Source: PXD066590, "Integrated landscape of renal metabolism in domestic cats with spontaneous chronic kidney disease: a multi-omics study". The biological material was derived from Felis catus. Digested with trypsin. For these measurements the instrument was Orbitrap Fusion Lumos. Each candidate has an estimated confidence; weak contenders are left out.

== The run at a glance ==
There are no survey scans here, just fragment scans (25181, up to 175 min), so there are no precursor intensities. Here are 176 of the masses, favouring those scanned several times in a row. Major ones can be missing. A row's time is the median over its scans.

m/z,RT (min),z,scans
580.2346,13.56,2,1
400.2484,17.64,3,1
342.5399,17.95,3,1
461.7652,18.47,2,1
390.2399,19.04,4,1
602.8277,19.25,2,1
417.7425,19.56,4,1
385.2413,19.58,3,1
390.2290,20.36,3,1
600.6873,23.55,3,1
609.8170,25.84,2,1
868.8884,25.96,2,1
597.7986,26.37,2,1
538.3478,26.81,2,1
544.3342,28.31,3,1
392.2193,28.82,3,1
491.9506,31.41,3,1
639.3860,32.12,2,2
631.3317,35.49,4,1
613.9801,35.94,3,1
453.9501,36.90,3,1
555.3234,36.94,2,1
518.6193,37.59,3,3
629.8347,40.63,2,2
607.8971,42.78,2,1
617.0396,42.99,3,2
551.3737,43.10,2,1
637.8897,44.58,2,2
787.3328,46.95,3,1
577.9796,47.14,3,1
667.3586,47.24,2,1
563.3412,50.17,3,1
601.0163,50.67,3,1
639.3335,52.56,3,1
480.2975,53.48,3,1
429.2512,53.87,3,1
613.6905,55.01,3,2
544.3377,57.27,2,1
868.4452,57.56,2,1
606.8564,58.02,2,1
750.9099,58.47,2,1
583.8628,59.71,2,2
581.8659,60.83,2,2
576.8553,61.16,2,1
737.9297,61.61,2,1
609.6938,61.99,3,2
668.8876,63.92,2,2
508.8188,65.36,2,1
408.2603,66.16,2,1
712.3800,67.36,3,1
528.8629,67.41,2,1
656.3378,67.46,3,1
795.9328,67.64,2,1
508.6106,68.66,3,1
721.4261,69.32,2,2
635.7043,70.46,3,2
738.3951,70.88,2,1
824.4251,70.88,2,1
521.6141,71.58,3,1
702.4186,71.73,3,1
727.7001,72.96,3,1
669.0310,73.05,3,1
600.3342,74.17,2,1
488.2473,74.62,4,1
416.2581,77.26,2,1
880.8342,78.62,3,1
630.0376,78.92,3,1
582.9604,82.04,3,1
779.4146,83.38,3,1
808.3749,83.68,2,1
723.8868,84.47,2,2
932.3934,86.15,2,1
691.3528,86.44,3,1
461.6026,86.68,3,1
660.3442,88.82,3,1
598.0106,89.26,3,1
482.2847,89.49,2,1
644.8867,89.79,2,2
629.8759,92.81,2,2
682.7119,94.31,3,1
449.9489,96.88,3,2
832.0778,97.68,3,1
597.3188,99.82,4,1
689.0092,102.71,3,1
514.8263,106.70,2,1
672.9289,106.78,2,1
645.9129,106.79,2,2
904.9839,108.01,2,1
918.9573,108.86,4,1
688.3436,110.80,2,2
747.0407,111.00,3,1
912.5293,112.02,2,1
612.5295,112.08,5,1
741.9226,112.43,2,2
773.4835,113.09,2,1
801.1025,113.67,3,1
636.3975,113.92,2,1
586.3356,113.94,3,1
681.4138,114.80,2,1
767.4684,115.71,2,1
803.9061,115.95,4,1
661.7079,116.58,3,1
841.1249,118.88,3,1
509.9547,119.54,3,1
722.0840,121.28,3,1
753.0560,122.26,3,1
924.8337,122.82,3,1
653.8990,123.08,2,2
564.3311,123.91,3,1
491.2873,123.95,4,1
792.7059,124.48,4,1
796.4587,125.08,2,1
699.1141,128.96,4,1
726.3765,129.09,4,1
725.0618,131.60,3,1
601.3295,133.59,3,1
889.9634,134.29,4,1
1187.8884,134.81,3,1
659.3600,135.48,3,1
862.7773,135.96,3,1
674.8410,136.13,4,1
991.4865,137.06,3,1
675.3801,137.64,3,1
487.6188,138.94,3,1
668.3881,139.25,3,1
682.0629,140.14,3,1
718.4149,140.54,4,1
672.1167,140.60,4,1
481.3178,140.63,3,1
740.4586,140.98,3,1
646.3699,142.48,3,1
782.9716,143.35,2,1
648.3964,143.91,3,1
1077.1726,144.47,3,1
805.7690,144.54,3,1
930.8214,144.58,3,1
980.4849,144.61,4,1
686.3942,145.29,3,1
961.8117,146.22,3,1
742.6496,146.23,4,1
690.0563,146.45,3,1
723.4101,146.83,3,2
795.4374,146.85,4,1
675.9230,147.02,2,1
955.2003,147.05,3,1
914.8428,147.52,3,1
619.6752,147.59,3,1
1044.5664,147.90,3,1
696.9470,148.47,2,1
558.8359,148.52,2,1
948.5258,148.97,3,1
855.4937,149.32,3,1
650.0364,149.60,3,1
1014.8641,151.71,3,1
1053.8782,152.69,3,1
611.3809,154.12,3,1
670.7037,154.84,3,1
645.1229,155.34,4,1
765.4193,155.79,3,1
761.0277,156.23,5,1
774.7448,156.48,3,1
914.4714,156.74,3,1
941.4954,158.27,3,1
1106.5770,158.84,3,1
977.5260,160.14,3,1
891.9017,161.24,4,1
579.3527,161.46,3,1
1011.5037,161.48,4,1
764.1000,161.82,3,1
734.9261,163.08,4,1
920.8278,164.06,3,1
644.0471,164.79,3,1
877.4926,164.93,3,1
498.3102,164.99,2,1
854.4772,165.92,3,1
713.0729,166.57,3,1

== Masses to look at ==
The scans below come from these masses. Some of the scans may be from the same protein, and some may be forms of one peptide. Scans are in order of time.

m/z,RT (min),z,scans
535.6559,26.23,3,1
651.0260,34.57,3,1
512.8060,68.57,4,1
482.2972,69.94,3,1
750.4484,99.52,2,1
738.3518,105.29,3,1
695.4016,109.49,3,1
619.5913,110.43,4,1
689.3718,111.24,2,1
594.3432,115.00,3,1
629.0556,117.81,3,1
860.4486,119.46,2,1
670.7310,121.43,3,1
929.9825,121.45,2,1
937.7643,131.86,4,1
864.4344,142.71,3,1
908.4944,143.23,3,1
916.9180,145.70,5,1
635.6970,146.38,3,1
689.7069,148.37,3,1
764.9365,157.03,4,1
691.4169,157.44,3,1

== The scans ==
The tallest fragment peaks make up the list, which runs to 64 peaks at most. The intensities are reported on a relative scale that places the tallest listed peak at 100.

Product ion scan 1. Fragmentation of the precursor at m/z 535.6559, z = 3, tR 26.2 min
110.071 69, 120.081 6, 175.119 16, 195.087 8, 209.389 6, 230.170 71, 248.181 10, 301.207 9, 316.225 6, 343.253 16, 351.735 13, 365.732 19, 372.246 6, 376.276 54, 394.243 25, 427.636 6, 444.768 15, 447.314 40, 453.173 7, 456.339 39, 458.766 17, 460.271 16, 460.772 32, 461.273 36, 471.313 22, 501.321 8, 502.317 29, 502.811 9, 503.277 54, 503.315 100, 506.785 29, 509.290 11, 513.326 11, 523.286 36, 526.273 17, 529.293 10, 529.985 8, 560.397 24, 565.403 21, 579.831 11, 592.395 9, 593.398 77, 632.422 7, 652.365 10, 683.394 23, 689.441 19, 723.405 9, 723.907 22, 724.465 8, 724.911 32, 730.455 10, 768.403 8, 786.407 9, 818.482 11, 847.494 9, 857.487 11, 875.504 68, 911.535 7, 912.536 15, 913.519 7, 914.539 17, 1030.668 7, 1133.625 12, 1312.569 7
Matched peaks: 376.276 is y1 +K[+229.1629], 447.314 is y2 +A, 560.397 is y3 +L, 689.441 is y4 +E, 818.482 is y5 +E, 875.504 is y6 +G, 506.785 is y7++ +H, 343.253 is b1 +[+229.1629]-I, 456.339 is b2 +L, 593.398 is b3 +H, 730.455 is b4 +H, 365.732 is b4++, 394.243 is b5++ +G, 458.766 is b6++ +E, 523.286 is b7++ +E, 579.831 is b8++ +L, 857.487 is y6-H2O, 565.403 is a3, 529.985 is precursor-NH3+++, 195.087 is int. HG, 453.173 is int. HGEE, 110.071 is immonium H, 230.170 is tag ion
Putative peptide: [+229.1629]-ILHHGEELAK[+229.1629] [99%]
Source protein: PH domain-containing protein (AFAP1L2, A0ABI7W349)

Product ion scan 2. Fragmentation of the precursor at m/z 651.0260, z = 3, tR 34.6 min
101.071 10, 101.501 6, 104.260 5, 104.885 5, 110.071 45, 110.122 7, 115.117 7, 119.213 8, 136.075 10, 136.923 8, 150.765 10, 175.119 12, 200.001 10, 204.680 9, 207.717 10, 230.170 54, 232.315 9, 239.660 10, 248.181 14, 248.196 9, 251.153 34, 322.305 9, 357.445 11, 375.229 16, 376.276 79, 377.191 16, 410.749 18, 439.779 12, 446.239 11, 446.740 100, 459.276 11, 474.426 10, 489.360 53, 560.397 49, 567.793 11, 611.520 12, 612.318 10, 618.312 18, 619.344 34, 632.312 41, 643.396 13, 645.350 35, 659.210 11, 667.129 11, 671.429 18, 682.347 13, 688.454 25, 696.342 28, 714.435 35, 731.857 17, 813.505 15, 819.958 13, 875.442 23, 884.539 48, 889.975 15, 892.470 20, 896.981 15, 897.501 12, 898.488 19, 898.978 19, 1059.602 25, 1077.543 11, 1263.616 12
Matched peaks: 376.276 is y1 +K[+229.1629], 489.360 is y2 +I, 560.397 is y3 +A, 688.454 is y4 +Q, 1059.602 is y8, 251.153 is b2++ +[+229.1629]-RD, 892.470 is b5 +IYD, 446.740 is b5++, 1077.543 is b7 +QG, 567.793 is b8++ +G, 1263.616 is b9 +E, 632.312 is b9++, 696.342 is b10++ +Q, 731.857 is b11++ +A, 671.429 is y4-NH3, 875.442 is b5-NH3, 645.350 is precursor-NH3+++, 101.071 is immonium Q, 136.075 is immonium Y, 230.170 is tag ion
Putative peptide: [+229.1629]-RDIYDQGGEQAIK[+229.1629] [99%]
Source protein: DnaJ heat shock protein family (Hsp40) member A4 (DNAJA4, A0ABI7Z2N4)

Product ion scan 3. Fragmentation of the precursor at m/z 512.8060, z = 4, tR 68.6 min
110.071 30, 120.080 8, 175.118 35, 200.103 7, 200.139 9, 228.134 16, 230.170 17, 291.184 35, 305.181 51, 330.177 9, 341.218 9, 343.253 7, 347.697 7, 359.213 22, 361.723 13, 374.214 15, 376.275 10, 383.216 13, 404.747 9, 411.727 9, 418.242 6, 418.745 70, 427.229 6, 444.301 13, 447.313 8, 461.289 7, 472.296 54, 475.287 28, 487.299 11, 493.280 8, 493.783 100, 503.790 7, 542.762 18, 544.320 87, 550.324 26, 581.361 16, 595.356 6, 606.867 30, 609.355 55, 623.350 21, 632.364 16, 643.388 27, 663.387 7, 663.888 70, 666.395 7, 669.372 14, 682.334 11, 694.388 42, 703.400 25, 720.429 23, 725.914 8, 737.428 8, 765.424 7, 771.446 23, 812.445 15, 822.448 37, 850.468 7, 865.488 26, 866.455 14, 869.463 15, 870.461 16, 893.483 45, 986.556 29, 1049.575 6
Matched peaks: 175.118 is y1 +R, 986.556 is y6, 493.783 is y6++, 550.324 is y7++ +I, 606.867 is y8++ +L, 663.888 is y9++ +N, 720.429 is y10++ +I, 359.213 is b1 +[+229.1629]-E, 472.296 is b2 +L, 609.355 is b3 +H, 305.181 is b3++, 361.723 is b4++ +I, 418.745 is b5++ +N, 475.287 is b6++ +L, 444.301 is a2, 581.361 is a3, 200.139 is int. IN-CO, 228.134 is int. IN, 341.218 is int. INL, 812.445 is int. PNK[+229.1629]QD, 110.071 is immonium H, 230.170 is tag ion
Putative peptide: [+229.1629]-ELHINLIPNK[+229.1629]QDR [99%]
Source protein: Heat shock protein 90 alpha family class A member 1 (HSP90AA1, A0ABI7XXT9)

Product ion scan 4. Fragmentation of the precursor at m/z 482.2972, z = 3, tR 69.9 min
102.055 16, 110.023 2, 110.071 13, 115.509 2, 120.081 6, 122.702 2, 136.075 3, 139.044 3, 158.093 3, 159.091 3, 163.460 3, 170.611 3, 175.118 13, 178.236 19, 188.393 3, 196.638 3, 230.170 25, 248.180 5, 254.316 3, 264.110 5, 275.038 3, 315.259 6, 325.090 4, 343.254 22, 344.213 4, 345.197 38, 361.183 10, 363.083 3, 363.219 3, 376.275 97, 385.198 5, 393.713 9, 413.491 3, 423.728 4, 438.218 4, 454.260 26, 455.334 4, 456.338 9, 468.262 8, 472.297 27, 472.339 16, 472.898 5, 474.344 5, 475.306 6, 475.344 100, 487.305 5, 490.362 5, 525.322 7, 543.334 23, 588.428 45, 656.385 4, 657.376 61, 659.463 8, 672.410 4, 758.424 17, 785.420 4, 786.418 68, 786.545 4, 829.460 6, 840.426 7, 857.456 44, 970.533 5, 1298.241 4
Matched peaks: 376.275 is y1 +K[+229.1629], 475.344 is y2 +V, 588.428 is y3 +L, 659.463 is y4 +A, 343.254 is b1 +[+229.1629]-I, 472.297 is b2 +E, 543.334 is b3 +A, 657.376 is b4 +N, 786.418 is b5 +E, 857.456 is b6 +A, 970.533 is b7 +L, 525.322 is b3-H2O, 840.426 is b6-NH3, 315.259 is a1, 758.424 is a5, 829.460 is a6, 102.055 is immonium E, 230.170 is tag ion
Putative peptide: [+229.1629]-IEANEALVK[+229.1629] [99%]
Source protein: ATP synthase F(1) complex subunit delta, mitochondrial (ATP5F1D, A0ABI7ZYB1)

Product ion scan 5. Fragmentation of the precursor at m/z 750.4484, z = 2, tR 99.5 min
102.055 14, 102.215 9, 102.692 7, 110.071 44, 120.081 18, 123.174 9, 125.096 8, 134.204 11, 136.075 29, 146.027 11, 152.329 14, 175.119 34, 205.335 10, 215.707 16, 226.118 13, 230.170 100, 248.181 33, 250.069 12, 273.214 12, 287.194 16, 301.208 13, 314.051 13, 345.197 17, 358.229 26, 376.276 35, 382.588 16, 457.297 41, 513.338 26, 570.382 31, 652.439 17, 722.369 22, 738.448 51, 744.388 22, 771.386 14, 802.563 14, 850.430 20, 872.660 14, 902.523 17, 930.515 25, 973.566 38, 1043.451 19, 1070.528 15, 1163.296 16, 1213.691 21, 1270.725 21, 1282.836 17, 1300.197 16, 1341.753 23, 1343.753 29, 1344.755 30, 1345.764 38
Matched peaks: 175.119 is y1 +R, 930.515 is y9, 287.194 is b1 +[+229.1629]-G, 358.229 is b2 +A, 457.297 is b3 +V, 570.382 is b4 +L, 902.523 is b7 +FGQ, 973.566 is b8 +A, 226.118 is int. APG, 120.081 is immonium F, 230.170 is tag ion
Putative peptide: [+229.1629]-GAVLFGQAPGVVR [99%]
Source protein: Heat shock protein family A (Hsp70) member 12B (HSPA12B, A0ABI8AJT4)

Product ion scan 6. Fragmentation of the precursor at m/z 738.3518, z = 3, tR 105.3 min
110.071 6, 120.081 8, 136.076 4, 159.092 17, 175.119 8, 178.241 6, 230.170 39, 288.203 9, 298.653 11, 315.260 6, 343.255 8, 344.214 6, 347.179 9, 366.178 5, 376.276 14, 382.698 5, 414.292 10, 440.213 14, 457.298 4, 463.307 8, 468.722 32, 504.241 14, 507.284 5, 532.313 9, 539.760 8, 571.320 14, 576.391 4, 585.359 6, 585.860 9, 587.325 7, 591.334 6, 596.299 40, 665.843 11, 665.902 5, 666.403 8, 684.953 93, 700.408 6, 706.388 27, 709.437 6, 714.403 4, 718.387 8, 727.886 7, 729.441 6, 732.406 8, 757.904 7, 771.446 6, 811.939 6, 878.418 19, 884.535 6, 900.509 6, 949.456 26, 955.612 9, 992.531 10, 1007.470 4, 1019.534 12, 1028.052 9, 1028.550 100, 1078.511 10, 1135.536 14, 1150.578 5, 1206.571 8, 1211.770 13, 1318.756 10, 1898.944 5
Matched peaks: 175.119 is y1 +R, 571.320 is y5, 718.387 is y6 +F, 878.418 is y7 +C[+57.0215], 949.456 is y8 +A, 1135.536 is y9 +W, 1206.571 is y10 +A, 596.299 is b4, 298.653 is b4++, 347.179 is b5++ +P, 382.698 is b6++ +A, 440.213 is b7++ +D, 468.722 is b8++ +G, 1007.470 is b9 +A, 504.241 is b9++, 1078.511 is b10 +A, 539.760 is b10++, 110.071 is immonium H, 120.081 is immonium F, 159.092 is immonium W, 230.170 is tag ion
Putative peptide: [+229.1629]-HGGDPADGAAWAC[+57.0215]FPLGER [99%]
Source protein: CAF17 C-terminal domain-containing protein (IBA57, A0ABI7ZZ04)

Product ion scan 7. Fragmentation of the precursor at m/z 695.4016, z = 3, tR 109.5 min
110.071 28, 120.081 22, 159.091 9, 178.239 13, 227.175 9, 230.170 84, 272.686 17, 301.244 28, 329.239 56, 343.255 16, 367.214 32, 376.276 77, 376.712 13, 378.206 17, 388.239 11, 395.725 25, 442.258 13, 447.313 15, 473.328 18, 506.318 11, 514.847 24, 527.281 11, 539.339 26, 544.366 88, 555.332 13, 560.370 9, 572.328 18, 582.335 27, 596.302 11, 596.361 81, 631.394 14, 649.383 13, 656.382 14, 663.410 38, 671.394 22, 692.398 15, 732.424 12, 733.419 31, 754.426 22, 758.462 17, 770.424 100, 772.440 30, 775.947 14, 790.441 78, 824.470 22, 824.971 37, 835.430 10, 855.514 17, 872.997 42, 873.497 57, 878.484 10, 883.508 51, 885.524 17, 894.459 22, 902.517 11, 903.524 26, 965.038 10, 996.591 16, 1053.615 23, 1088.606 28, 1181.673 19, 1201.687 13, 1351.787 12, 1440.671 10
Matched peaks: 376.276 is y1 +K[+229.1629], 539.339 is y2 +Y, 596.361 is y3 +G, 733.419 is y4 +H, 367.214 is y4++, 790.441 is y5 +G, 395.725 is y5++, 903.524 is y6 +I, 1088.606 is y8 +GQ, 1201.687 is y9 +L, 878.484 is y14++, 329.239 is b1 +[+229.1629]-V, 555.332 is b3 +PE, 656.382 is b4 +T, 770.424 is b5 +N, 883.508 is b6 +I, 996.591 is b7 +L, 1053.615 is b8 +G, 1181.673 is b9 +Q, 1351.787 is b11 +IG, 649.383 is y10-NH3++, 301.244 is a1, 855.514 is a6, 227.175 is int. IL, 110.071 is immonium H, 230.170 is tag ion
Putative peptide: [+229.1629]-VPETNILGQIGHGYK[+229.1629] [99%]
Source protein: Short/branched chain specific acyl-CoA dehydrogenase, mitochondrial (ACADSB, A0ABI7X857)
Likely interfering peptide: [+229.1629]-LYWSDQGTDSGVPAK[+229.1629], 3+, precursor 694.70. Ions: 447.313 is y2, 506.318 is b2, 544.366 is y3, 692.398 is b3, 894.459 is b5, 902.517 is y7

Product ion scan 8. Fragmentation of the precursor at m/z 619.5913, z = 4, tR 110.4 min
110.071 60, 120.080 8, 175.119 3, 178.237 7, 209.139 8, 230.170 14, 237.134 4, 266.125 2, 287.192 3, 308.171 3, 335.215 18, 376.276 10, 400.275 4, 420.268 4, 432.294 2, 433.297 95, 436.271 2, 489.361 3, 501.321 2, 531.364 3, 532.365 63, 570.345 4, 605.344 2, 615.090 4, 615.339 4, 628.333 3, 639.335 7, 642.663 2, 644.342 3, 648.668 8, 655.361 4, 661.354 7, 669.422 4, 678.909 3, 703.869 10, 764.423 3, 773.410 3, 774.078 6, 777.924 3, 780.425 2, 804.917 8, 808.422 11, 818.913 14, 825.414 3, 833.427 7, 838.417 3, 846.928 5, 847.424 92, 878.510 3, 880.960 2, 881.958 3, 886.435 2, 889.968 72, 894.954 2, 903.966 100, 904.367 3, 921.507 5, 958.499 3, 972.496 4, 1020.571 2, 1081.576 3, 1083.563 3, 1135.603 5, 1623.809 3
Matched peaks: 376.276 is y1 +K[+229.1629], 433.297 is y2 +G, 532.365 is y3 +V, 669.422 is y4 +H, 335.215 is y4++, 420.268 is y6++ +GL, 777.924 is y12++, 287.192 is b1 +[+229.1629]-G, 400.275 is b2 +I, 501.321 is b3 +T, 661.354 is b4 +C[+57.0215], 808.422 is b5 +F, 921.507 is b6 +L, 1020.571 is b7 +V, 1135.603 is b8 +D, 703.869 is b10++ +RD, 818.913 is b12++ +TE, 847.424 is b13++ +G, 903.966 is b14++ +L, 972.496 is b15++ +H, 648.668 is b15+++, 838.417 is b13-H2O++, 894.954 is b14-H2O++, 780.425 is a5, 615.090 is precursor-H2O++++, 615.339 is precursor-NH3++++, 209.139 is int. HV-CO, 237.134 is int. HV, 308.171 is int. GLH, 110.071 is immonium H, 120.080 is immonium F, 230.170 is tag ion
Putative peptide: [+229.1629]-GITC[+57.0215]FLVDRDTEGLHVGK[+229.1629] [99%]
Source protein: Short/branched chain specific acyl-CoA dehydrogenase, mitochondrial (ACADSB, A0ABI7X857)

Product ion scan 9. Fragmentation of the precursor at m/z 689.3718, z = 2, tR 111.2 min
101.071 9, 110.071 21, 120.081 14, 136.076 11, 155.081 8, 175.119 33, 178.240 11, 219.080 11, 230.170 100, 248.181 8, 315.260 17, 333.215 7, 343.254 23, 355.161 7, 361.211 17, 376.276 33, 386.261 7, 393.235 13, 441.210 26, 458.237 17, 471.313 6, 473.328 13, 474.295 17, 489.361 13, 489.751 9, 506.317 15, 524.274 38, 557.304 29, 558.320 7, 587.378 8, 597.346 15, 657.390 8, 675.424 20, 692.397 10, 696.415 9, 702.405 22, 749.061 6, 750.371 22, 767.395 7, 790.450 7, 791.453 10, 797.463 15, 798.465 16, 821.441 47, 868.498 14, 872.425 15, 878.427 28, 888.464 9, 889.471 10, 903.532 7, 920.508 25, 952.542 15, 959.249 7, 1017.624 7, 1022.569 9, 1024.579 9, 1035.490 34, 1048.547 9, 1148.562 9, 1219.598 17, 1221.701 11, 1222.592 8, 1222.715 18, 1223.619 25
Matched peaks: 175.119 is y1 +R, 458.237 is y4 +PGE, 557.304 is y5 +V, 872.425 is y7 +WE, 1035.490 is y8 +Y, 343.254 is b1 +[+229.1629]-I, 506.317 is b2 +Y, 692.397 is b3 +W, 821.441 is b4 +E, 920.508 is b5 +V, 441.210 is y4-NH3, 315.260 is a1, 136.076 is immonium Y, 230.170 is tag ion
Putative peptide: [+229.1629]-IYWEVPGER [99%]
Source protein: Ammonium transporter Rh type B (RHBG, A0ABI7XDF3)
Likely interfering peptide: [+229.1629]-YMPEQVAM[+15.9949]ATVTALHR, 3+, precursor 688.36. Ions: 524.274 is b2, 597.346 is y5, 696.415 is y6, 750.371 is b4, 797.463 is y7, 868.498 is y8, 878.427 is b5

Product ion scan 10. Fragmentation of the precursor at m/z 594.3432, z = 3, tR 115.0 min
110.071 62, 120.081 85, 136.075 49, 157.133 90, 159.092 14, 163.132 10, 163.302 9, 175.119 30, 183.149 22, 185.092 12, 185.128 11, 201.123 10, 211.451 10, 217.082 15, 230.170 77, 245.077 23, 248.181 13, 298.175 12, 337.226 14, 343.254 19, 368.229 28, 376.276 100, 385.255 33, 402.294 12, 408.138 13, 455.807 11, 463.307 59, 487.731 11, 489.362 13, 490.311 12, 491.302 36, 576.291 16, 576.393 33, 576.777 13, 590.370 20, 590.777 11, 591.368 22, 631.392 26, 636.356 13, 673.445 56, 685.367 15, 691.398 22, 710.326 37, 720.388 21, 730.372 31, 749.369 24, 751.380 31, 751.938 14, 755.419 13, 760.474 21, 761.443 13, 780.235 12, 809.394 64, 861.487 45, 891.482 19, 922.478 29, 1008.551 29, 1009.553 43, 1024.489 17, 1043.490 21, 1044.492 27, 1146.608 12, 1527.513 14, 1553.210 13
Matched peaks: 376.276 is y1 +K[+229.1629], 463.307 is y2 +S, 576.393 is y3 +L, 673.445 is y4 +P, 337.226 is y4++, 760.474 is y5 +S, 710.326 is b6, 809.394 is b7 +V, 922.478 is b8 +L, 298.175 is int. SPL, 110.071 is immonium H, 159.092 is immonium W, 230.170 is tag ion
Putative peptide: HEVTGWVLVSPLSK[+229.1629] [99%]
Source protein: Insulin like growth factor binding protein 7 (IGFBP7, A0ABI7VZ35)

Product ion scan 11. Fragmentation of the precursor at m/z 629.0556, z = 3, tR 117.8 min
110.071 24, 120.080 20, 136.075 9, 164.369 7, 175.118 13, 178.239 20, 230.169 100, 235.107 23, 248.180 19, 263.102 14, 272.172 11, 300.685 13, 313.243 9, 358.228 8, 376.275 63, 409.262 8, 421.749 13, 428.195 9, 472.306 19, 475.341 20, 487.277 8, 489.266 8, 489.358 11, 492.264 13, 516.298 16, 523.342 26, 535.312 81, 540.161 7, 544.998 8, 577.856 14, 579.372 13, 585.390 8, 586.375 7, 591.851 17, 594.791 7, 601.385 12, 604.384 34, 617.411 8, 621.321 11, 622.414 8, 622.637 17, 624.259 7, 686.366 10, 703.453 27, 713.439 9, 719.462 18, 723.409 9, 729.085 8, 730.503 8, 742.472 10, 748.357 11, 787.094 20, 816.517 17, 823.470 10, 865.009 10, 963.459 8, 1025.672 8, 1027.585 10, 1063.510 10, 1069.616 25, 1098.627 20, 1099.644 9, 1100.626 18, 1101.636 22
Matched peaks: 376.275 is y1 +K[+229.1629], 475.341 is y2 +V, 604.384 is y3 +E, 703.453 is y4 +V, 300.685 is b3++ +[+229.1629]-RVD, 421.749 is b5++ +LE, 1069.616 is b7 +LN, 535.312 is b7++, 591.851 is b8++ +I, 586.375 is y3-H2O, 577.856 is y8-H2O++, 230.169 is tag ion
Putative peptide: [+229.1629]-RVDLELNIVEVK[+229.1629] [99%]
Source protein: PH domain-containing protein (AFAP1L2, A0ABI7W349)

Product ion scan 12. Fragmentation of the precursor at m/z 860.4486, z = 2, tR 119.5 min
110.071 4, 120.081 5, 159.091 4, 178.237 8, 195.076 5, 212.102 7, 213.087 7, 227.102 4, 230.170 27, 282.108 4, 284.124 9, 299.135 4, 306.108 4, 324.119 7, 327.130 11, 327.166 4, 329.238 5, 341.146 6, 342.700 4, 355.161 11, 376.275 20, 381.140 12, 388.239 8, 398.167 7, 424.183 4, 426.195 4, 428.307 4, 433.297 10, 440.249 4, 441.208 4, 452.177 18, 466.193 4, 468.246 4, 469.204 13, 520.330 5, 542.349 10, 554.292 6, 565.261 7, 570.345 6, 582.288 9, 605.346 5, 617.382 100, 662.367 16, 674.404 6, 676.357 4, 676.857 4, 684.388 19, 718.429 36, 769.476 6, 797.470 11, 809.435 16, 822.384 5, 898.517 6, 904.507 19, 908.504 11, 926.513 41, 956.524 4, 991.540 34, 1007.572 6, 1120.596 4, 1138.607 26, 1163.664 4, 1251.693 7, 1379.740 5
Matched peaks: -
Putative peptide: unassigned

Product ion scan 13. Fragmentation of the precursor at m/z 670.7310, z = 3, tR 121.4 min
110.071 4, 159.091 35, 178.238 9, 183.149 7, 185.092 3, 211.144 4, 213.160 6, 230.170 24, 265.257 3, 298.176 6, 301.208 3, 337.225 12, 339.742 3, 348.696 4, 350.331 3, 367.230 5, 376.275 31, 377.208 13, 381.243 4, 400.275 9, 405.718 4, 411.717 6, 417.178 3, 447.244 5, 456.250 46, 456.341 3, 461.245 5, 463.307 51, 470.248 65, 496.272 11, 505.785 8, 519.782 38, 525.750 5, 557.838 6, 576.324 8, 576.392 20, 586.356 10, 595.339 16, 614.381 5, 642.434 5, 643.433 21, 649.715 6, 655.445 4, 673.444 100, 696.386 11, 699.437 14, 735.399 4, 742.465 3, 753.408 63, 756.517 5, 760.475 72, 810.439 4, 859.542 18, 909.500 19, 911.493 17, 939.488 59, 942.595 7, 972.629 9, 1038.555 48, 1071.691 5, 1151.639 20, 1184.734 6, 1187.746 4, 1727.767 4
Relative to scan 10, this peptide measures about 229.16 Da heavier. Shared peaks include that scan's y1, y2, y3, y4, y4++ and y5. Shifted by that mass: that scan's b6 to 939.488, b7 to 1038.555, b8 to 1151.639.
Matched peaks: 376.275 is y1 +K[+229.1629], 463.307 is y2 +S, 576.392 is y3 +L, 673.444 is y4 +P, 337.225 is y4++, 760.475 is y5 +S, 859.542 is y6 +V, 972.629 is y7 +L, 1071.691 is y8 +V, 367.230 is b1 +[+229.1629]-H, 496.272 is b2 +E, 595.339 is b3 +V, 298.176 is b3++, 696.386 is b4 +T, 348.696 is b4++, 753.408 is b5 +G, 377.208 is b5++, 939.488 is b6 +W, 470.248 is b6++, 1038.555 is b7 +V, 519.782 is b7++, 1151.639 is b8 +L, 576.324 is b8++, 742.465 is y5-H2O, 735.399 is b5-H2O, 461.245 is b6-H2O++, 911.493 is a6, 183.149 is int. PL-CO, 185.092 is int. SP, 211.144 is int. PL, 213.160 is int. VL, 110.071 is immonium H, 159.091 is immonium W, 230.170 is tag ion
Putative peptide: [+229.1629]-HEVTGWVLVSPLSK[+229.1629] [99%]
Source protein: Insulin like growth factor binding protein 7 (IGFBP7, A0ABI7VZ35)

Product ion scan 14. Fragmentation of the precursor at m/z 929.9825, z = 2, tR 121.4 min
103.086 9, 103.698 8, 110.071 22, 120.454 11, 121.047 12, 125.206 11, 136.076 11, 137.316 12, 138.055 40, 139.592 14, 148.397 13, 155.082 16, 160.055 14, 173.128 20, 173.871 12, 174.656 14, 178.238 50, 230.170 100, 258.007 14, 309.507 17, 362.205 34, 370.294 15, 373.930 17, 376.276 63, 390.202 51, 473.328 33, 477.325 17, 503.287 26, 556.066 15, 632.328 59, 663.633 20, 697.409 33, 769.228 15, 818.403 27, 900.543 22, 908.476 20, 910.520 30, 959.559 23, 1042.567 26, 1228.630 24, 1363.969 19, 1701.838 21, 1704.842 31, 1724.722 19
Matched peaks: 376.276 is y1 +K[+229.1629], 477.325 is y2 +T, 697.409 is y4 +GY, 910.520 is y7 +GGV, 390.202 is b1 +[+229.1629]-C[+57.0215], 503.287 is b2 +I, 632.328 is b3 +E, 818.403 is b4 +W, 362.205 is a1, 136.076 is immonium Y, 230.170 is tag ion
Putative peptide: [+229.1629]-C[+57.0215]IEWMGGVGYTK[+229.1629] [99%]
Source protein: Short/branched chain specific acyl-CoA dehydrogenase, mitochondrial (ACADSB, A0ABI7X857)

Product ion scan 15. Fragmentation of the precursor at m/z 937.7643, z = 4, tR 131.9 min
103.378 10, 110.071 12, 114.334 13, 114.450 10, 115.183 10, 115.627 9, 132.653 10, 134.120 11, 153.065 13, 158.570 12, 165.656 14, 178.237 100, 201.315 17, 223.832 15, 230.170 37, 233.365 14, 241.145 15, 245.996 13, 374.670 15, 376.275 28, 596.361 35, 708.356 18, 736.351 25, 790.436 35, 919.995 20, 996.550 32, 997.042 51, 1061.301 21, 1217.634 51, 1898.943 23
Compared with scan 7, this peptide measures about 1663.85 Da heavier. Shared peaks include that scan's y1, y3 and y5.
Matched peaks: 376.275 is y1 +K[+229.1629], 596.361 is y3 +GY, 790.436 is y5 +GH, 736.351 is b5, 997.042 is b14++, 1217.634 is b18++, 708.356 is a5, 110.071 is immonium H, 230.170 is tag ion
Putative peptide: [+229.1629]-ASSTC[+57.0215]PLTFENVK[+229.1629]VPETNILGQIGHGYK[+229.1629] [60%]
Source protein: Short/branched chain specific acyl-CoA dehydrogenase, mitochondrial (ACADSB, A0ABI7X857), if the peptide is right

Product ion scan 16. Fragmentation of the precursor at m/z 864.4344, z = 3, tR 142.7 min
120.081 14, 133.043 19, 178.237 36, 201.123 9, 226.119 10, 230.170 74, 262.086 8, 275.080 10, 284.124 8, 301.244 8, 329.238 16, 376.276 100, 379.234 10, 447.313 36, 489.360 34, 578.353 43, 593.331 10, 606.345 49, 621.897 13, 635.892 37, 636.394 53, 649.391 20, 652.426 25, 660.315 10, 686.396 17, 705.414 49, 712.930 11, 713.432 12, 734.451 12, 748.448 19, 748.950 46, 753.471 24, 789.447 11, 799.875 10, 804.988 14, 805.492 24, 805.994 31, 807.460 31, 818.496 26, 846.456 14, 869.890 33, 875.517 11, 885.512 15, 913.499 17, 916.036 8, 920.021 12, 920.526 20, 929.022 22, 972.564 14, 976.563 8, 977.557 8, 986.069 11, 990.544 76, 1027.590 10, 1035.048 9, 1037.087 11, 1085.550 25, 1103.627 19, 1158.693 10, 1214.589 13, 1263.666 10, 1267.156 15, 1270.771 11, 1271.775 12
Matched peaks: 376.276 is y1 +K[+229.1629], 489.360 is y2 +L, 652.426 is y3 +Y, 753.471 is y4 +T, 913.499 is y5 +C[+57.0215], 1085.550 is y7 +GD, 1214.589 is y8 +E, 606.345 is b3 +[+229.1629]-TFQ, 705.414 is b4 +V, 818.496 is b5 +L, 875.517 is b6 +G, 990.544 is b7 +D, 1103.627 is b8 +L, 1263.666 is b9 +C[+57.0215], 578.353 is a3, 120.081 is immonium F, 133.043 is immonium C(cam), 230.170 is tag ion
Putative peptide: [+229.1629]-TFQVLGDLC[+57.0215]NEGDC[+57.0215]TYLK[+229.1629] [99%]
Source protein: Methylcrotonoyl-CoA carboxylase 1 (MCCC1, A0ABI7YYC7)
Likely interfering peptide: [+229.1629]-VLEDNK[+229.1629]LPGAIC[+57.0215]SLTC[+57.0215]GGADIGTAMAK[+229.1629], 4+, precursor 863.22. Ions: 447.313 is y2, 649.391 is y4, 686.396 is b4, 807.460 is y6, 1270.771 is b7

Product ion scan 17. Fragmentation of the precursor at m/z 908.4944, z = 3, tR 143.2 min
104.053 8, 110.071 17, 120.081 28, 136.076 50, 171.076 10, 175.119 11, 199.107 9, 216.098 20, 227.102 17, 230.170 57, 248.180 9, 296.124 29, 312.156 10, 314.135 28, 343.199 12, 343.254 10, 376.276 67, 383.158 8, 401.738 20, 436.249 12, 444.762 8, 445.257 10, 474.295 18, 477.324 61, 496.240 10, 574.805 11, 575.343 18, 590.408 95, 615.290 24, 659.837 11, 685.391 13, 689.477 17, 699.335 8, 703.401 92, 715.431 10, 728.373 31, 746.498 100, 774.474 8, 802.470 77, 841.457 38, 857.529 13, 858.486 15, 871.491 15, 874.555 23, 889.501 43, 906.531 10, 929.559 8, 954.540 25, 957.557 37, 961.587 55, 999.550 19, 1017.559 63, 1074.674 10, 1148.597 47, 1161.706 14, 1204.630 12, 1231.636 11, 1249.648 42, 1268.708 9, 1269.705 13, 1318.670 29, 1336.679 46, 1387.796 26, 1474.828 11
Matched peaks: 376.276 is y1 +K[+229.1629], 477.324 is y2 +T, 590.408 is y3 +L, 689.477 is y4 +V, 746.498 is y5 +G, 874.555 is y6 +Q, 961.587 is y7 +S, 1074.674 is y8 +L, 1161.706 is y9 +S, 1387.796 is y11 +PE, 1474.828 is y12 +S, 343.254 is b1 +[+229.1629]-I, 474.295 is b2 +M, 575.343 is b3 +T, 703.401 is b4 +Q, 802.470 is b5 +V, 889.501 is b6 +S, 1017.559 is b7 +Q, 1148.597 is b8 +M, 1249.648 is b9 +T, 1336.679 is b10 +S, 857.529 is y6-NH3, 685.391 is b4-H2O, 871.491 is b6-H2O, 999.550 is b7-H2O, 1231.636 is b9-H2O, 1318.670 is b10-H2O, 774.474 is a5, 199.107 is int. PE-CO, 216.098 is int. SQ, 227.102 is int. PE, 296.124 is int. SPE-H2O, 314.135 is int. SPE, 104.053 is immonium M, 230.170 is tag ion
Putative peptide: [+229.1629]-IMTQVSQMTSPESLSQGVLTK[+229.1629] [99%]
Source protein: UPAR/Ly6 domain-containing protein (LOC102899673, A0ABI7VXQ9)

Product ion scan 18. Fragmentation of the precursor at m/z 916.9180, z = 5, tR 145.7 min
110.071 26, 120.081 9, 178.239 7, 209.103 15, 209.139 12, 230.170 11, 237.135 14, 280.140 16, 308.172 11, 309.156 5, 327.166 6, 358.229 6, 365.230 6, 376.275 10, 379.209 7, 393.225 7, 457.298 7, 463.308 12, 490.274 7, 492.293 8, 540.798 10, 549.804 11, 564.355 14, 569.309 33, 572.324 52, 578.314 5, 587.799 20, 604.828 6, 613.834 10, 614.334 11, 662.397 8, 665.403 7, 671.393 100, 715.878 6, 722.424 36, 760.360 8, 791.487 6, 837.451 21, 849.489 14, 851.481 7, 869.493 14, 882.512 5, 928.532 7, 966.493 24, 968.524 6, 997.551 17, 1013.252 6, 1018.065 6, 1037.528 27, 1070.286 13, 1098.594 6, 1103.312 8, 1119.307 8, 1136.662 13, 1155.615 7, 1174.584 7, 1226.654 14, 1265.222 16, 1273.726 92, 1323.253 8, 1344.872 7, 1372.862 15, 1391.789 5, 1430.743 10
Matched peaks: 376.275 is y1 +K[+229.1629], 463.308 is y2 +S, 564.355 is y3 +T, 665.403 is y4 +T, 722.424 is y5 +G, 837.451 is y6 +D, 966.493 is y7 +E, 1037.528 is y8 +A, 1174.584 is y9 +H, 587.799 is y9++, 1273.726 is y22++, 849.489 is y22+++, 1323.253 is y23++ +V, 882.512 is y23+++, 1391.789 is y24++ +H, 1013.252 is y27+++ +LAA, 358.229 is b1 +[+229.1629]-Q, 457.298 is b2 +V, 572.324 is b3 +D, 671.393 is b4 +V, 869.493 is b6 +PT, 997.551 is b7 +Q, 1098.594 is b8 +T, 1155.615 is b9 +G, 1226.654 is b10 +A, 1430.743 is b12 +FG, 968.524 is b17++, 1018.065 is b18++ +V, 1070.286 is b29+++, 1103.312 is b30+++ +V, 1265.222 is y22-NH3++, 851.481 is b6-H2O, 209.103 is int. AH, 209.139 is int. HV-CO, 237.135 is int. HV, 280.140 is int. AAH, 308.172 is int. AHV, 309.156 is int. PTQ-H2O, 327.166 is int. PTQ, 379.209 is int. AAHV, 393.225 is int. LAAH, 110.071 is immonium H, 120.081 is immonium F, 230.170 is tag ion
Putative peptide: [+229.1629]-QVDVPTQTGAFGILAAHVPTLQVLRPGLVVVHAEDGTTSK[+229.1629] [99%]
Source protein: ATP synthase F(1) complex subunit delta, mitochondrial (ATP5F1D, A0ABI7ZYB1)

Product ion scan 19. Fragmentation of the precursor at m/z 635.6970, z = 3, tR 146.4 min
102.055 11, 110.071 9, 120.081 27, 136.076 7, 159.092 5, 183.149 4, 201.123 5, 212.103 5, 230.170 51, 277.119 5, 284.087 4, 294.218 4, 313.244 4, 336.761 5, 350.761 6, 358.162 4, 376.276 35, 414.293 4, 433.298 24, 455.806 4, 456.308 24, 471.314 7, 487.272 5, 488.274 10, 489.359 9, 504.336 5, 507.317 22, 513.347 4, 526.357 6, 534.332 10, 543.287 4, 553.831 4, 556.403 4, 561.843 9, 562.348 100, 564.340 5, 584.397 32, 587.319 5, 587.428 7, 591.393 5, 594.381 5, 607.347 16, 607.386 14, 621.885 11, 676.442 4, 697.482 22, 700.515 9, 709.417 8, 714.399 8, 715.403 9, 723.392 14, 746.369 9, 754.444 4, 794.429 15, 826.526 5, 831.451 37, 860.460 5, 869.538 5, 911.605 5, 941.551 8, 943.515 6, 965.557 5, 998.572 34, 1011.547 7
Matched peaks: 376.276 is y1 +K[+229.1629], 507.317 is y2 +M, 723.392 is y4 +SE, 794.429 is y5 +A, 414.293 is b2 +[+229.1629]-AL, 471.314 is b3 +G, 584.397 is b4 +L, 697.482 is b5 +L, 826.526 is b6 +E, 941.551 is b7 +N[+0.9840], 998.572 is b8 +G, 556.403 is a4, 358.162 is int. LEN[+0.9840], 102.055 is immonium E, 230.170 is tag ion
Putative peptide: [+229.1629]-ALGLLEN[+0.9840]GLASEMK[+229.1629] [99%]
Source protein: Barttin CLCNK type accessory subunit beta (BSND, A0ABI7ZR43)

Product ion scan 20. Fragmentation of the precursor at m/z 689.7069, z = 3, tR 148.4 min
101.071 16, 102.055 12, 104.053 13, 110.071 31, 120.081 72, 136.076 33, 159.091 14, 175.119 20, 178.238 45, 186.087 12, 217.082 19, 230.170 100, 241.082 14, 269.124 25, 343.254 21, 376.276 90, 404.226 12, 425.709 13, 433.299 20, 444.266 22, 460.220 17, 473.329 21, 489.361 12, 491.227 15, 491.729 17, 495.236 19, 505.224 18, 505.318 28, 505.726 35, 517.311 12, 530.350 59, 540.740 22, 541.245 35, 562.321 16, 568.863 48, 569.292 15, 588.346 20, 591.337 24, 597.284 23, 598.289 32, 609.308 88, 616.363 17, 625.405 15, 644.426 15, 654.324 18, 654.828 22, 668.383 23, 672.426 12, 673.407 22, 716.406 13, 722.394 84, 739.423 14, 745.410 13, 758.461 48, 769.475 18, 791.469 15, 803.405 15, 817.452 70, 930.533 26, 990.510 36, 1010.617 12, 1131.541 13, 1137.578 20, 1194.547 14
Matched peaks: 175.119 is y1 +R, 404.226 is y3 +TQ, 517.311 is y4 +L, 588.346 is y5 +A, 716.406 is y6 +Q, 817.452 is y7 +T, 930.533 is y8 +L, 609.308 is b3 +[+229.1629]-TYD, 722.394 is b4 +L, 990.510 is b7 +PGN, 1137.578 is b8 +F, 269.124 is int. PGN, 101.071 is immonium Q, 120.081 is immonium F, 136.076 is immonium Y, 230.170 is tag ion
Putative peptide: [+229.1629]-TYDLPGNFLTQALTQR [99%]
Source protein: E3 UFM1-protein ligase 1 (UFL1, A0ABI7WWA1)

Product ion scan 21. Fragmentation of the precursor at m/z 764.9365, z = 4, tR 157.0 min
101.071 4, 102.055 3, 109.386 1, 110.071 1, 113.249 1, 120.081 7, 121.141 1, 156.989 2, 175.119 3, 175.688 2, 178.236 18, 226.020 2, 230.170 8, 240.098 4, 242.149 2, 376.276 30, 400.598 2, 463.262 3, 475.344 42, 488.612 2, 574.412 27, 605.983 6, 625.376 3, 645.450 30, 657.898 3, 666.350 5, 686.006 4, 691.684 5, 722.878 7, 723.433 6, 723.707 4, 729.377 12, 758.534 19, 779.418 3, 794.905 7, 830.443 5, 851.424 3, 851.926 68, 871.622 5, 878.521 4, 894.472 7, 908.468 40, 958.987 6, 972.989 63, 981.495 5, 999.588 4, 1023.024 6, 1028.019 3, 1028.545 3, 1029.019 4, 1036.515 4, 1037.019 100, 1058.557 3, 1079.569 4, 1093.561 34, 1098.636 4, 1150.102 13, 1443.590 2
Matched peaks: 376.276 is y1 +K[+229.1629], 475.344 is y2 +V, 574.412 is y3 +V, 645.450 is y4 +A, 758.534 is y5 +L, 871.622 is y6 +L, 830.443 is b5, 1058.557 is b7 +ID, 722.878 is b10++ +RET, 794.905 is b12++ +SG, 851.926 is b13++ +N, 908.468 is b14++ +L, 972.989 is b15++ +E, 1037.019 is b16++ +Q, 1093.561 is b17++ +L, 1150.102 is b18++ +L, 1028.019 is b16-H2O++, 242.149 is int. QL, 101.071 is immonium Q, 102.055 is immonium E, 230.170 is tag ion
Putative peptide: [+229.1629]-QIEETIDRETSGNLEQLLLAVVK[+229.1629] [98%]
Source protein: Annexin (ANXA5, A0ABI7XV86)

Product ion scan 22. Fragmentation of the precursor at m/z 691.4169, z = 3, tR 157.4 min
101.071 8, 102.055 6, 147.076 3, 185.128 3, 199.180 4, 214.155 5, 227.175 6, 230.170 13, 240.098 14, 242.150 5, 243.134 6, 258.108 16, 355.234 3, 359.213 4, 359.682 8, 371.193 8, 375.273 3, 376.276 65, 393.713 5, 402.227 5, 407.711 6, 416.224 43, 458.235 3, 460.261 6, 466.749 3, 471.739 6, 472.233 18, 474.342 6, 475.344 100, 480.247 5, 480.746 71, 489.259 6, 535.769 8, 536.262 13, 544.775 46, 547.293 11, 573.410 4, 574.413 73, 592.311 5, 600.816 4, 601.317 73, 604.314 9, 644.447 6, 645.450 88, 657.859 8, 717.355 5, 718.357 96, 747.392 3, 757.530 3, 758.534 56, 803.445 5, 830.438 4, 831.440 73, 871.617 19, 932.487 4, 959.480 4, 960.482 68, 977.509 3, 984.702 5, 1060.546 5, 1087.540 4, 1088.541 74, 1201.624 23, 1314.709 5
Relative to scan 21, this peptide measures about 984.49 Da lighter. Shared peaks include scan 21's y1, y2, y3, y4, y5 and y6.
Matched peaks: 376.276 is y1 +K[+229.1629], 475.344 is y2 +V, 574.413 is y3 +V, 645.450 is y4 +A, 758.534 is y5 +L, 871.617 is y6 +L, 984.702 is y7 +L, 359.213 is b1 +[+229.1629]-E, 460.261 is b2 +T, 547.293 is b3 +S, 604.314 is b4 +G, 718.357 is b5 +N, 831.440 is b6 +L, 960.482 is b7 +E, 1088.541 is b8 +Q, 1201.624 is b9 +L, 1314.709 is b10 +L, 803.445 is a6, 932.487 is a7, 1060.546 is a8, 185.128 is int. LA, 199.180 is int. LL-CO, 214.155 is int. QL-CO, 227.175 is int. LL, 240.098 is int. EQ-H2O, 242.150 is int. QL, 243.134 is int. LE, 258.108 is int. EQ, 355.234 is int. QLL, 371.193 is int. LEQ, 101.071 is immonium Q, 102.055 is immonium E, 230.170 is tag ion
Putative peptide: [+229.1629]-ETSGNLEQLLLAVVK[+229.1629] [99%]
Source protein: Annexin (ANXA5, A0ABI7XV86)

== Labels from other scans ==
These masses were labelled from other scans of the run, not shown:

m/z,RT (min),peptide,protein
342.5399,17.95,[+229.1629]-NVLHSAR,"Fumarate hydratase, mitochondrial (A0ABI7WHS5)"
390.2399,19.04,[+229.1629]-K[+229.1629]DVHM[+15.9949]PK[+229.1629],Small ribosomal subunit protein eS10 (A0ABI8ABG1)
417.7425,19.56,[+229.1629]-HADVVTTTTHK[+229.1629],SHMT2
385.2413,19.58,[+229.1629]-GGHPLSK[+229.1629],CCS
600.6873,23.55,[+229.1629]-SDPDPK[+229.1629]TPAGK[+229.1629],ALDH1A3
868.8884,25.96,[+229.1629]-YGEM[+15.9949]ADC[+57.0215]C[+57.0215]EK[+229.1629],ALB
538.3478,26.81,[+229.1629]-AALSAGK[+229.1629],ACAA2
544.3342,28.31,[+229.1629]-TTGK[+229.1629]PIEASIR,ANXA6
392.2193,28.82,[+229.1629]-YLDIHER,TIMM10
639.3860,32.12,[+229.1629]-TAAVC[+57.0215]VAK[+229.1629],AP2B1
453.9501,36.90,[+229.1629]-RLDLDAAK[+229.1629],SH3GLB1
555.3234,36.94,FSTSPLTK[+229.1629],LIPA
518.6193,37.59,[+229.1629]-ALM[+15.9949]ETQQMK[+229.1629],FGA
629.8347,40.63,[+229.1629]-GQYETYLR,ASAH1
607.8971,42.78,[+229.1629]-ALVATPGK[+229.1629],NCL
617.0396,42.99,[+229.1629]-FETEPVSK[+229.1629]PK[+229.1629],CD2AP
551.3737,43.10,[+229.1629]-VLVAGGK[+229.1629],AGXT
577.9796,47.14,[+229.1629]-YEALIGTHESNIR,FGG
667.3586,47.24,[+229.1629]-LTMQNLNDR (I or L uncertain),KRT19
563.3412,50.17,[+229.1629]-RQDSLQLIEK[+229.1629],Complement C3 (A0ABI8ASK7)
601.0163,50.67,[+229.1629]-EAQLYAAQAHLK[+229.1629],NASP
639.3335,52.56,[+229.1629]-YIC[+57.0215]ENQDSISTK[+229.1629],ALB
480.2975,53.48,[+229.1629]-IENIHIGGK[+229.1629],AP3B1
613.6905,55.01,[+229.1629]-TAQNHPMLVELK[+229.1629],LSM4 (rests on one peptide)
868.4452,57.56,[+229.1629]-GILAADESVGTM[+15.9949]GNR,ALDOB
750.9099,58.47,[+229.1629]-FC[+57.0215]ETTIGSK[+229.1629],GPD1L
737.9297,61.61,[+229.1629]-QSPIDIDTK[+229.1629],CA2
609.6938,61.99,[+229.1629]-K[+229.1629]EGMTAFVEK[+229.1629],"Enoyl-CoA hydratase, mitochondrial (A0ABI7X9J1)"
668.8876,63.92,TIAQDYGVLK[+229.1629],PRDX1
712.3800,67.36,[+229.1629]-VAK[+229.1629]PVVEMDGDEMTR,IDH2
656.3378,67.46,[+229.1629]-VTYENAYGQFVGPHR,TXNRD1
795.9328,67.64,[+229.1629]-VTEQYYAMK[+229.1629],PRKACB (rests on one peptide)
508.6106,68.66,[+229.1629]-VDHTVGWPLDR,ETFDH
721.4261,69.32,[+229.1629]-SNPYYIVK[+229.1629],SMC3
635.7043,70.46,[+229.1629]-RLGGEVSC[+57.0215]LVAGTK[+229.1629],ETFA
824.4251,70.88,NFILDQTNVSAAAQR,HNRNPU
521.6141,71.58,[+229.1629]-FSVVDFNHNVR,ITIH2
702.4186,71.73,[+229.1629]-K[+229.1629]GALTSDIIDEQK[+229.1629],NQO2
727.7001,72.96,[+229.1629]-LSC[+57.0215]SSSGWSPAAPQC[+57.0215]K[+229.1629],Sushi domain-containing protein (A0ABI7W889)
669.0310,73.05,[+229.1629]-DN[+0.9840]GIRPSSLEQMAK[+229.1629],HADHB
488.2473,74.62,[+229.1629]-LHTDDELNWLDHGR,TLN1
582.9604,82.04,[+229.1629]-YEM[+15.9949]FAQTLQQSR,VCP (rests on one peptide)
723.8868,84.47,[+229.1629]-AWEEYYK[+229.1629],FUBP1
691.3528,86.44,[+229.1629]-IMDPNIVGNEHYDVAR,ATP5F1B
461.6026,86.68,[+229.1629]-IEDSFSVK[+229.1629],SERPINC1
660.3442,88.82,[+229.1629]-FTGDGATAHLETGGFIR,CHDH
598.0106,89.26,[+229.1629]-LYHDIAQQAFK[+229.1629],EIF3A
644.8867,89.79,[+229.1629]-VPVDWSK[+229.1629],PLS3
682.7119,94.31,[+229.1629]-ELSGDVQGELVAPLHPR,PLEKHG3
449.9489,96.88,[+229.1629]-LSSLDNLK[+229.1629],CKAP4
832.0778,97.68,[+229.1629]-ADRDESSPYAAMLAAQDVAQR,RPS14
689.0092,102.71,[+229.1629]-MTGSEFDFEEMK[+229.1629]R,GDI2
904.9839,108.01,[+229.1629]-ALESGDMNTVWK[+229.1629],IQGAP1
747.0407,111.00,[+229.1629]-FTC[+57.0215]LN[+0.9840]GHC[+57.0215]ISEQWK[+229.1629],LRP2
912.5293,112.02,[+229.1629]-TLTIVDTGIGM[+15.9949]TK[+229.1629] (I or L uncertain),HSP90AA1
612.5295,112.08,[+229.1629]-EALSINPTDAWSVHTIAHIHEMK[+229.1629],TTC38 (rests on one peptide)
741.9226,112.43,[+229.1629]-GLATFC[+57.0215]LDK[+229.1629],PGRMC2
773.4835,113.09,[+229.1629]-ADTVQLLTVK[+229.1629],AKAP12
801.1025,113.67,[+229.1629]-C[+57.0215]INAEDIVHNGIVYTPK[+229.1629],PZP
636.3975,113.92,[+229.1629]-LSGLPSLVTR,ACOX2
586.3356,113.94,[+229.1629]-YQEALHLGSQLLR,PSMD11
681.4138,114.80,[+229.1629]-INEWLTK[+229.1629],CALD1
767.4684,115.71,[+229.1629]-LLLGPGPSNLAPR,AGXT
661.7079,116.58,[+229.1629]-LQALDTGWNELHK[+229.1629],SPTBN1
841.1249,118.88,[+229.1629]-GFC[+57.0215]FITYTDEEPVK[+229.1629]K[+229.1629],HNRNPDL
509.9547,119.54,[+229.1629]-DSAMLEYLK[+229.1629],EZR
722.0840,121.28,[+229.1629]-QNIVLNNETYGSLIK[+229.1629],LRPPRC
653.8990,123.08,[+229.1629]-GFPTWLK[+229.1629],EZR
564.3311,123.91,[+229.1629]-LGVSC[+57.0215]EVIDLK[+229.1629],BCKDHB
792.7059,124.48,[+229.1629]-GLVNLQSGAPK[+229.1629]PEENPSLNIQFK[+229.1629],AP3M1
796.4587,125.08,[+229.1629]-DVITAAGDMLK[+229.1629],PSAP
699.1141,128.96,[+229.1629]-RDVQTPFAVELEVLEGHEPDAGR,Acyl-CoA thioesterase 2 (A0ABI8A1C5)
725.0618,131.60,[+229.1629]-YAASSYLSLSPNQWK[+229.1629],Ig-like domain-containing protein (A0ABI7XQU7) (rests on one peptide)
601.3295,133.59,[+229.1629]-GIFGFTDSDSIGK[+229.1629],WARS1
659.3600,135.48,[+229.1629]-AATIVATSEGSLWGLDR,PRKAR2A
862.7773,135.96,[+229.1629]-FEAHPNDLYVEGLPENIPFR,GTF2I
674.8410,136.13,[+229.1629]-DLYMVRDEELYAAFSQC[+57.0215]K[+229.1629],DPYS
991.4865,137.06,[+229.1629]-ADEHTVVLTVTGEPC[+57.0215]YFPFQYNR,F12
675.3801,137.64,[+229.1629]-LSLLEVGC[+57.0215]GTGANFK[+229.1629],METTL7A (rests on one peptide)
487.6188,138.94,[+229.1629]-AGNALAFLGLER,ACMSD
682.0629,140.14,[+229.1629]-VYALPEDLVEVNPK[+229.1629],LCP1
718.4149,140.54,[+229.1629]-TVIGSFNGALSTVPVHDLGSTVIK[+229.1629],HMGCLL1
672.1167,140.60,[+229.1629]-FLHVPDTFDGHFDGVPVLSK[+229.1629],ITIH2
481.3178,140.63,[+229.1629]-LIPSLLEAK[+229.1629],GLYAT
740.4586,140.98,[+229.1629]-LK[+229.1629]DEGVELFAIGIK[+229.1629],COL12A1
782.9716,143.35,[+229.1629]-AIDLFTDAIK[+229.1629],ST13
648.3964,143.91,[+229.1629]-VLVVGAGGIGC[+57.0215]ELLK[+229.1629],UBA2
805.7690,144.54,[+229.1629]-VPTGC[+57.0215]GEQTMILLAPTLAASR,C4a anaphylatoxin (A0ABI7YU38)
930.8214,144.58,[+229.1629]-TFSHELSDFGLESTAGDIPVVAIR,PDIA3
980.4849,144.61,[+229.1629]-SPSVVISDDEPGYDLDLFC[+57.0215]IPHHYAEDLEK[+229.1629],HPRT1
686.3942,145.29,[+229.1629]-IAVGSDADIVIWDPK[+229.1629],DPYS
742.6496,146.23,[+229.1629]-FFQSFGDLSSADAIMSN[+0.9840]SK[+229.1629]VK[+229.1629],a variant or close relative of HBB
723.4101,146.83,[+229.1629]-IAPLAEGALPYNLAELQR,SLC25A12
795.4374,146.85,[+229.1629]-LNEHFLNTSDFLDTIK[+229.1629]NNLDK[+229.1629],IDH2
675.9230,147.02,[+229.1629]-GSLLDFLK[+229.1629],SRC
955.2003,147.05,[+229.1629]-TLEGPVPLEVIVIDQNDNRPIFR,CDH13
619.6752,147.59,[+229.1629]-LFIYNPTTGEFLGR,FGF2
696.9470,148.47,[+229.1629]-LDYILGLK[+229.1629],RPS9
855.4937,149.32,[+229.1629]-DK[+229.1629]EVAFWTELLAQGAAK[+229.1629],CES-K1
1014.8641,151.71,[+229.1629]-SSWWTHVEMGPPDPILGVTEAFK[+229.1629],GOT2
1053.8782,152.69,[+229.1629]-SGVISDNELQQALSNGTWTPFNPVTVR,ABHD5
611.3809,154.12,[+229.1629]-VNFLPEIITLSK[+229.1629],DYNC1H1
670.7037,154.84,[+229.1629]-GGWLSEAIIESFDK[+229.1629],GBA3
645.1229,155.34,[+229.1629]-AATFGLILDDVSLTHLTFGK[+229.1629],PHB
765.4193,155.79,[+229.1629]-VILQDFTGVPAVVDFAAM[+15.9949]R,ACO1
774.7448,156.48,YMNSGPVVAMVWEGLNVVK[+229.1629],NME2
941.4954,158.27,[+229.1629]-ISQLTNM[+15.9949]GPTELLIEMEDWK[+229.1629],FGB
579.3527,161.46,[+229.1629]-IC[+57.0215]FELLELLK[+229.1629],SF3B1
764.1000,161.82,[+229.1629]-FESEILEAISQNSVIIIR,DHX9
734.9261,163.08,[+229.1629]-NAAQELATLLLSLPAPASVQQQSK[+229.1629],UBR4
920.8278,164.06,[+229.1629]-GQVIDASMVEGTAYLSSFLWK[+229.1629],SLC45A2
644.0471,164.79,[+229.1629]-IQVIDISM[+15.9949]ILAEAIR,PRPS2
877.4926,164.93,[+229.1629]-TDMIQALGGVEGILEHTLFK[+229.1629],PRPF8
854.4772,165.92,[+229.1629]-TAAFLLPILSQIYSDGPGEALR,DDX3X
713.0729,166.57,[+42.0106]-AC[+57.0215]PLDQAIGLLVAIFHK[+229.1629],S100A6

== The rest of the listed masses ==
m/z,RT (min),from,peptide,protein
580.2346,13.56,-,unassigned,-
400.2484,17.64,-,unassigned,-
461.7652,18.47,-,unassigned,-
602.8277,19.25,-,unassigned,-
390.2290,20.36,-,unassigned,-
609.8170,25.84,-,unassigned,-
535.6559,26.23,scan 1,[+229.1629]-ILHHGEELAK[+229.1629],AFAP1L2
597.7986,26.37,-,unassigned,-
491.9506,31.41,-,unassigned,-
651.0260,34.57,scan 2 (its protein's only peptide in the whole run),[+229.1629]-RDIYDQGGEQAIK[+229.1629],DNAJA4 (rests on one peptide)
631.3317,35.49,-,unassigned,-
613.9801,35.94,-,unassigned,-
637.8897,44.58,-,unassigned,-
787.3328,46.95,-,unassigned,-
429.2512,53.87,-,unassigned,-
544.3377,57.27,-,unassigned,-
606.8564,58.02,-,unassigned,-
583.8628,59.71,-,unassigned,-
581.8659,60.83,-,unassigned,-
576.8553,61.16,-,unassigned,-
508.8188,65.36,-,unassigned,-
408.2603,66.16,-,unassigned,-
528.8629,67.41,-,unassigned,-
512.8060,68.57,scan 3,[+229.1629]-ELHINLIPNK[+229.1629]QDR,HSP90AA1
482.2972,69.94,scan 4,[+229.1629]-IEANEALVK[+229.1629],ATP5F1D
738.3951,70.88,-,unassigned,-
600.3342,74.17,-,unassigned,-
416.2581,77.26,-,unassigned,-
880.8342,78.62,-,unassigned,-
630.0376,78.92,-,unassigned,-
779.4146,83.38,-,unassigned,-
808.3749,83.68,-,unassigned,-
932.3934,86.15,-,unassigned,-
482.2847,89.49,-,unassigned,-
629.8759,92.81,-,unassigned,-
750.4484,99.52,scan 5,[+229.1629]-GAVLFGQAPGVVR,HSPA12B
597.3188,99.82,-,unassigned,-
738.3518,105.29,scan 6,[+229.1629]-HGGDPADGAAWAC[+57.0215]FPLGER,IBA57
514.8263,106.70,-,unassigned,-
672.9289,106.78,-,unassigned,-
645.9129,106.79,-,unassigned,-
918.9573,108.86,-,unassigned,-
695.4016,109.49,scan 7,[+229.1629]-VPETNILGQIGHGYK[+229.1629],ACADSB
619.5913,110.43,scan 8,[+229.1629]-GITC[+57.0215]FLVDRDTEGLHVGK[+229.1629],ACADSB
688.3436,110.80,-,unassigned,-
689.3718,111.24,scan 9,[+229.1629]-IYWEVPGER,RHBG
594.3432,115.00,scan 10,HEVTGWVLVSPLSK[+229.1629],IGFBP7
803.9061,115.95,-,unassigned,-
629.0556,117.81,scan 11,[+229.1629]-RVDLELNIVEVK[+229.1629],AFAP1L2
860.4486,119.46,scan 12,unassigned,-
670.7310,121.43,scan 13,[+229.1629]-HEVTGWVLVSPLSK[+229.1629],IGFBP7
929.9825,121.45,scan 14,[+229.1629]-C[+57.0215]IEWMGGVGYTK[+229.1629],ACADSB
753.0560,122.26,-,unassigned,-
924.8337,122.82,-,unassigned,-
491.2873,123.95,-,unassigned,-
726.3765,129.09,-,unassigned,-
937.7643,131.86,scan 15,[+229.1629]-ASSTC[+57.0215]PLTFENVK[+229.1629]VPETNILGQIGHGYK[+229.1629] (uncertain),"ACADSB, if the peptide is right"
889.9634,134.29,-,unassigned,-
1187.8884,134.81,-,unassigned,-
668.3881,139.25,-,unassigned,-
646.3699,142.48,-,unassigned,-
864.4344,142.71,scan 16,[+229.1629]-TFQVLGDLC[+57.0215]NEGDC[+57.0215]TYLK[+229.1629],MCCC1
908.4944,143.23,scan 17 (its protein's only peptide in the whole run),[+229.1629]-IMTQVSQMTSPESLSQGVLTK[+229.1629],UPAR/Ly6 domain-containing protein (A0ABI7VXQ9) (rests on one peptide)
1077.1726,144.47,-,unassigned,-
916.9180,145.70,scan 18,[+229.1629]-QVDVPTQTGAFGILAAHVPTLQVLRPGLVVVHAEDGTTSK[+229.1629],ATP5F1D
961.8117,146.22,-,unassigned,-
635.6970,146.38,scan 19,[+229.1629]-ALGLLEN[+0.9840]GLASEMK[+229.1629],BSND
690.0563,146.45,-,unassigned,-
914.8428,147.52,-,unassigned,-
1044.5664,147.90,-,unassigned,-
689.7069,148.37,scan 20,[+229.1629]-TYDLPGNFLTQALTQR,UFL1
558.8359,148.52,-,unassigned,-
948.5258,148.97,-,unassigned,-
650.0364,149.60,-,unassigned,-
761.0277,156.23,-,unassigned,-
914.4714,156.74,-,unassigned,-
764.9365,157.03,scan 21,[+229.1629]-QIEETIDRETSGNLEQLLLAVVK[+229.1629],ANXA5
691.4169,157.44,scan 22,[+229.1629]-ETSGNLEQLLLAVVK[+229.1629],ANXA5
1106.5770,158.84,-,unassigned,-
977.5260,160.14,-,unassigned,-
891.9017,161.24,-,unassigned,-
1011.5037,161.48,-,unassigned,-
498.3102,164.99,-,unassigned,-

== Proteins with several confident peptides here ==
- Scans 1 and 11: 2 peptides of PH domain-containing protein (AFAP1L2, A0ABI7W349). These scans cover residues 435-444 and 746-757 of its 856 residues.
- Scans 4 and 18: 2 peptides of ATP synthase F(1) complex subunit delta, mitochondrial (ATP5F1D, A0ABI7ZYB1). These scans cover residues 113-152 and 213-221 of its 230 residues.
- Scans 7, 8 and 14: 3 peptides of Short/branched chain specific acyl-CoA dehydrogenase, mitochondrial (ACADSB, A0ABI7X857). These scans cover residues 267-284, 306-320 and 421-432 of its 468 residues. Scan 15 may belong here too.
- Scans 21 and 22: 2 peptides of Annexin (ANXA5, A0ABI7XV86). These scans cover residues 222-244 of its 323 residues.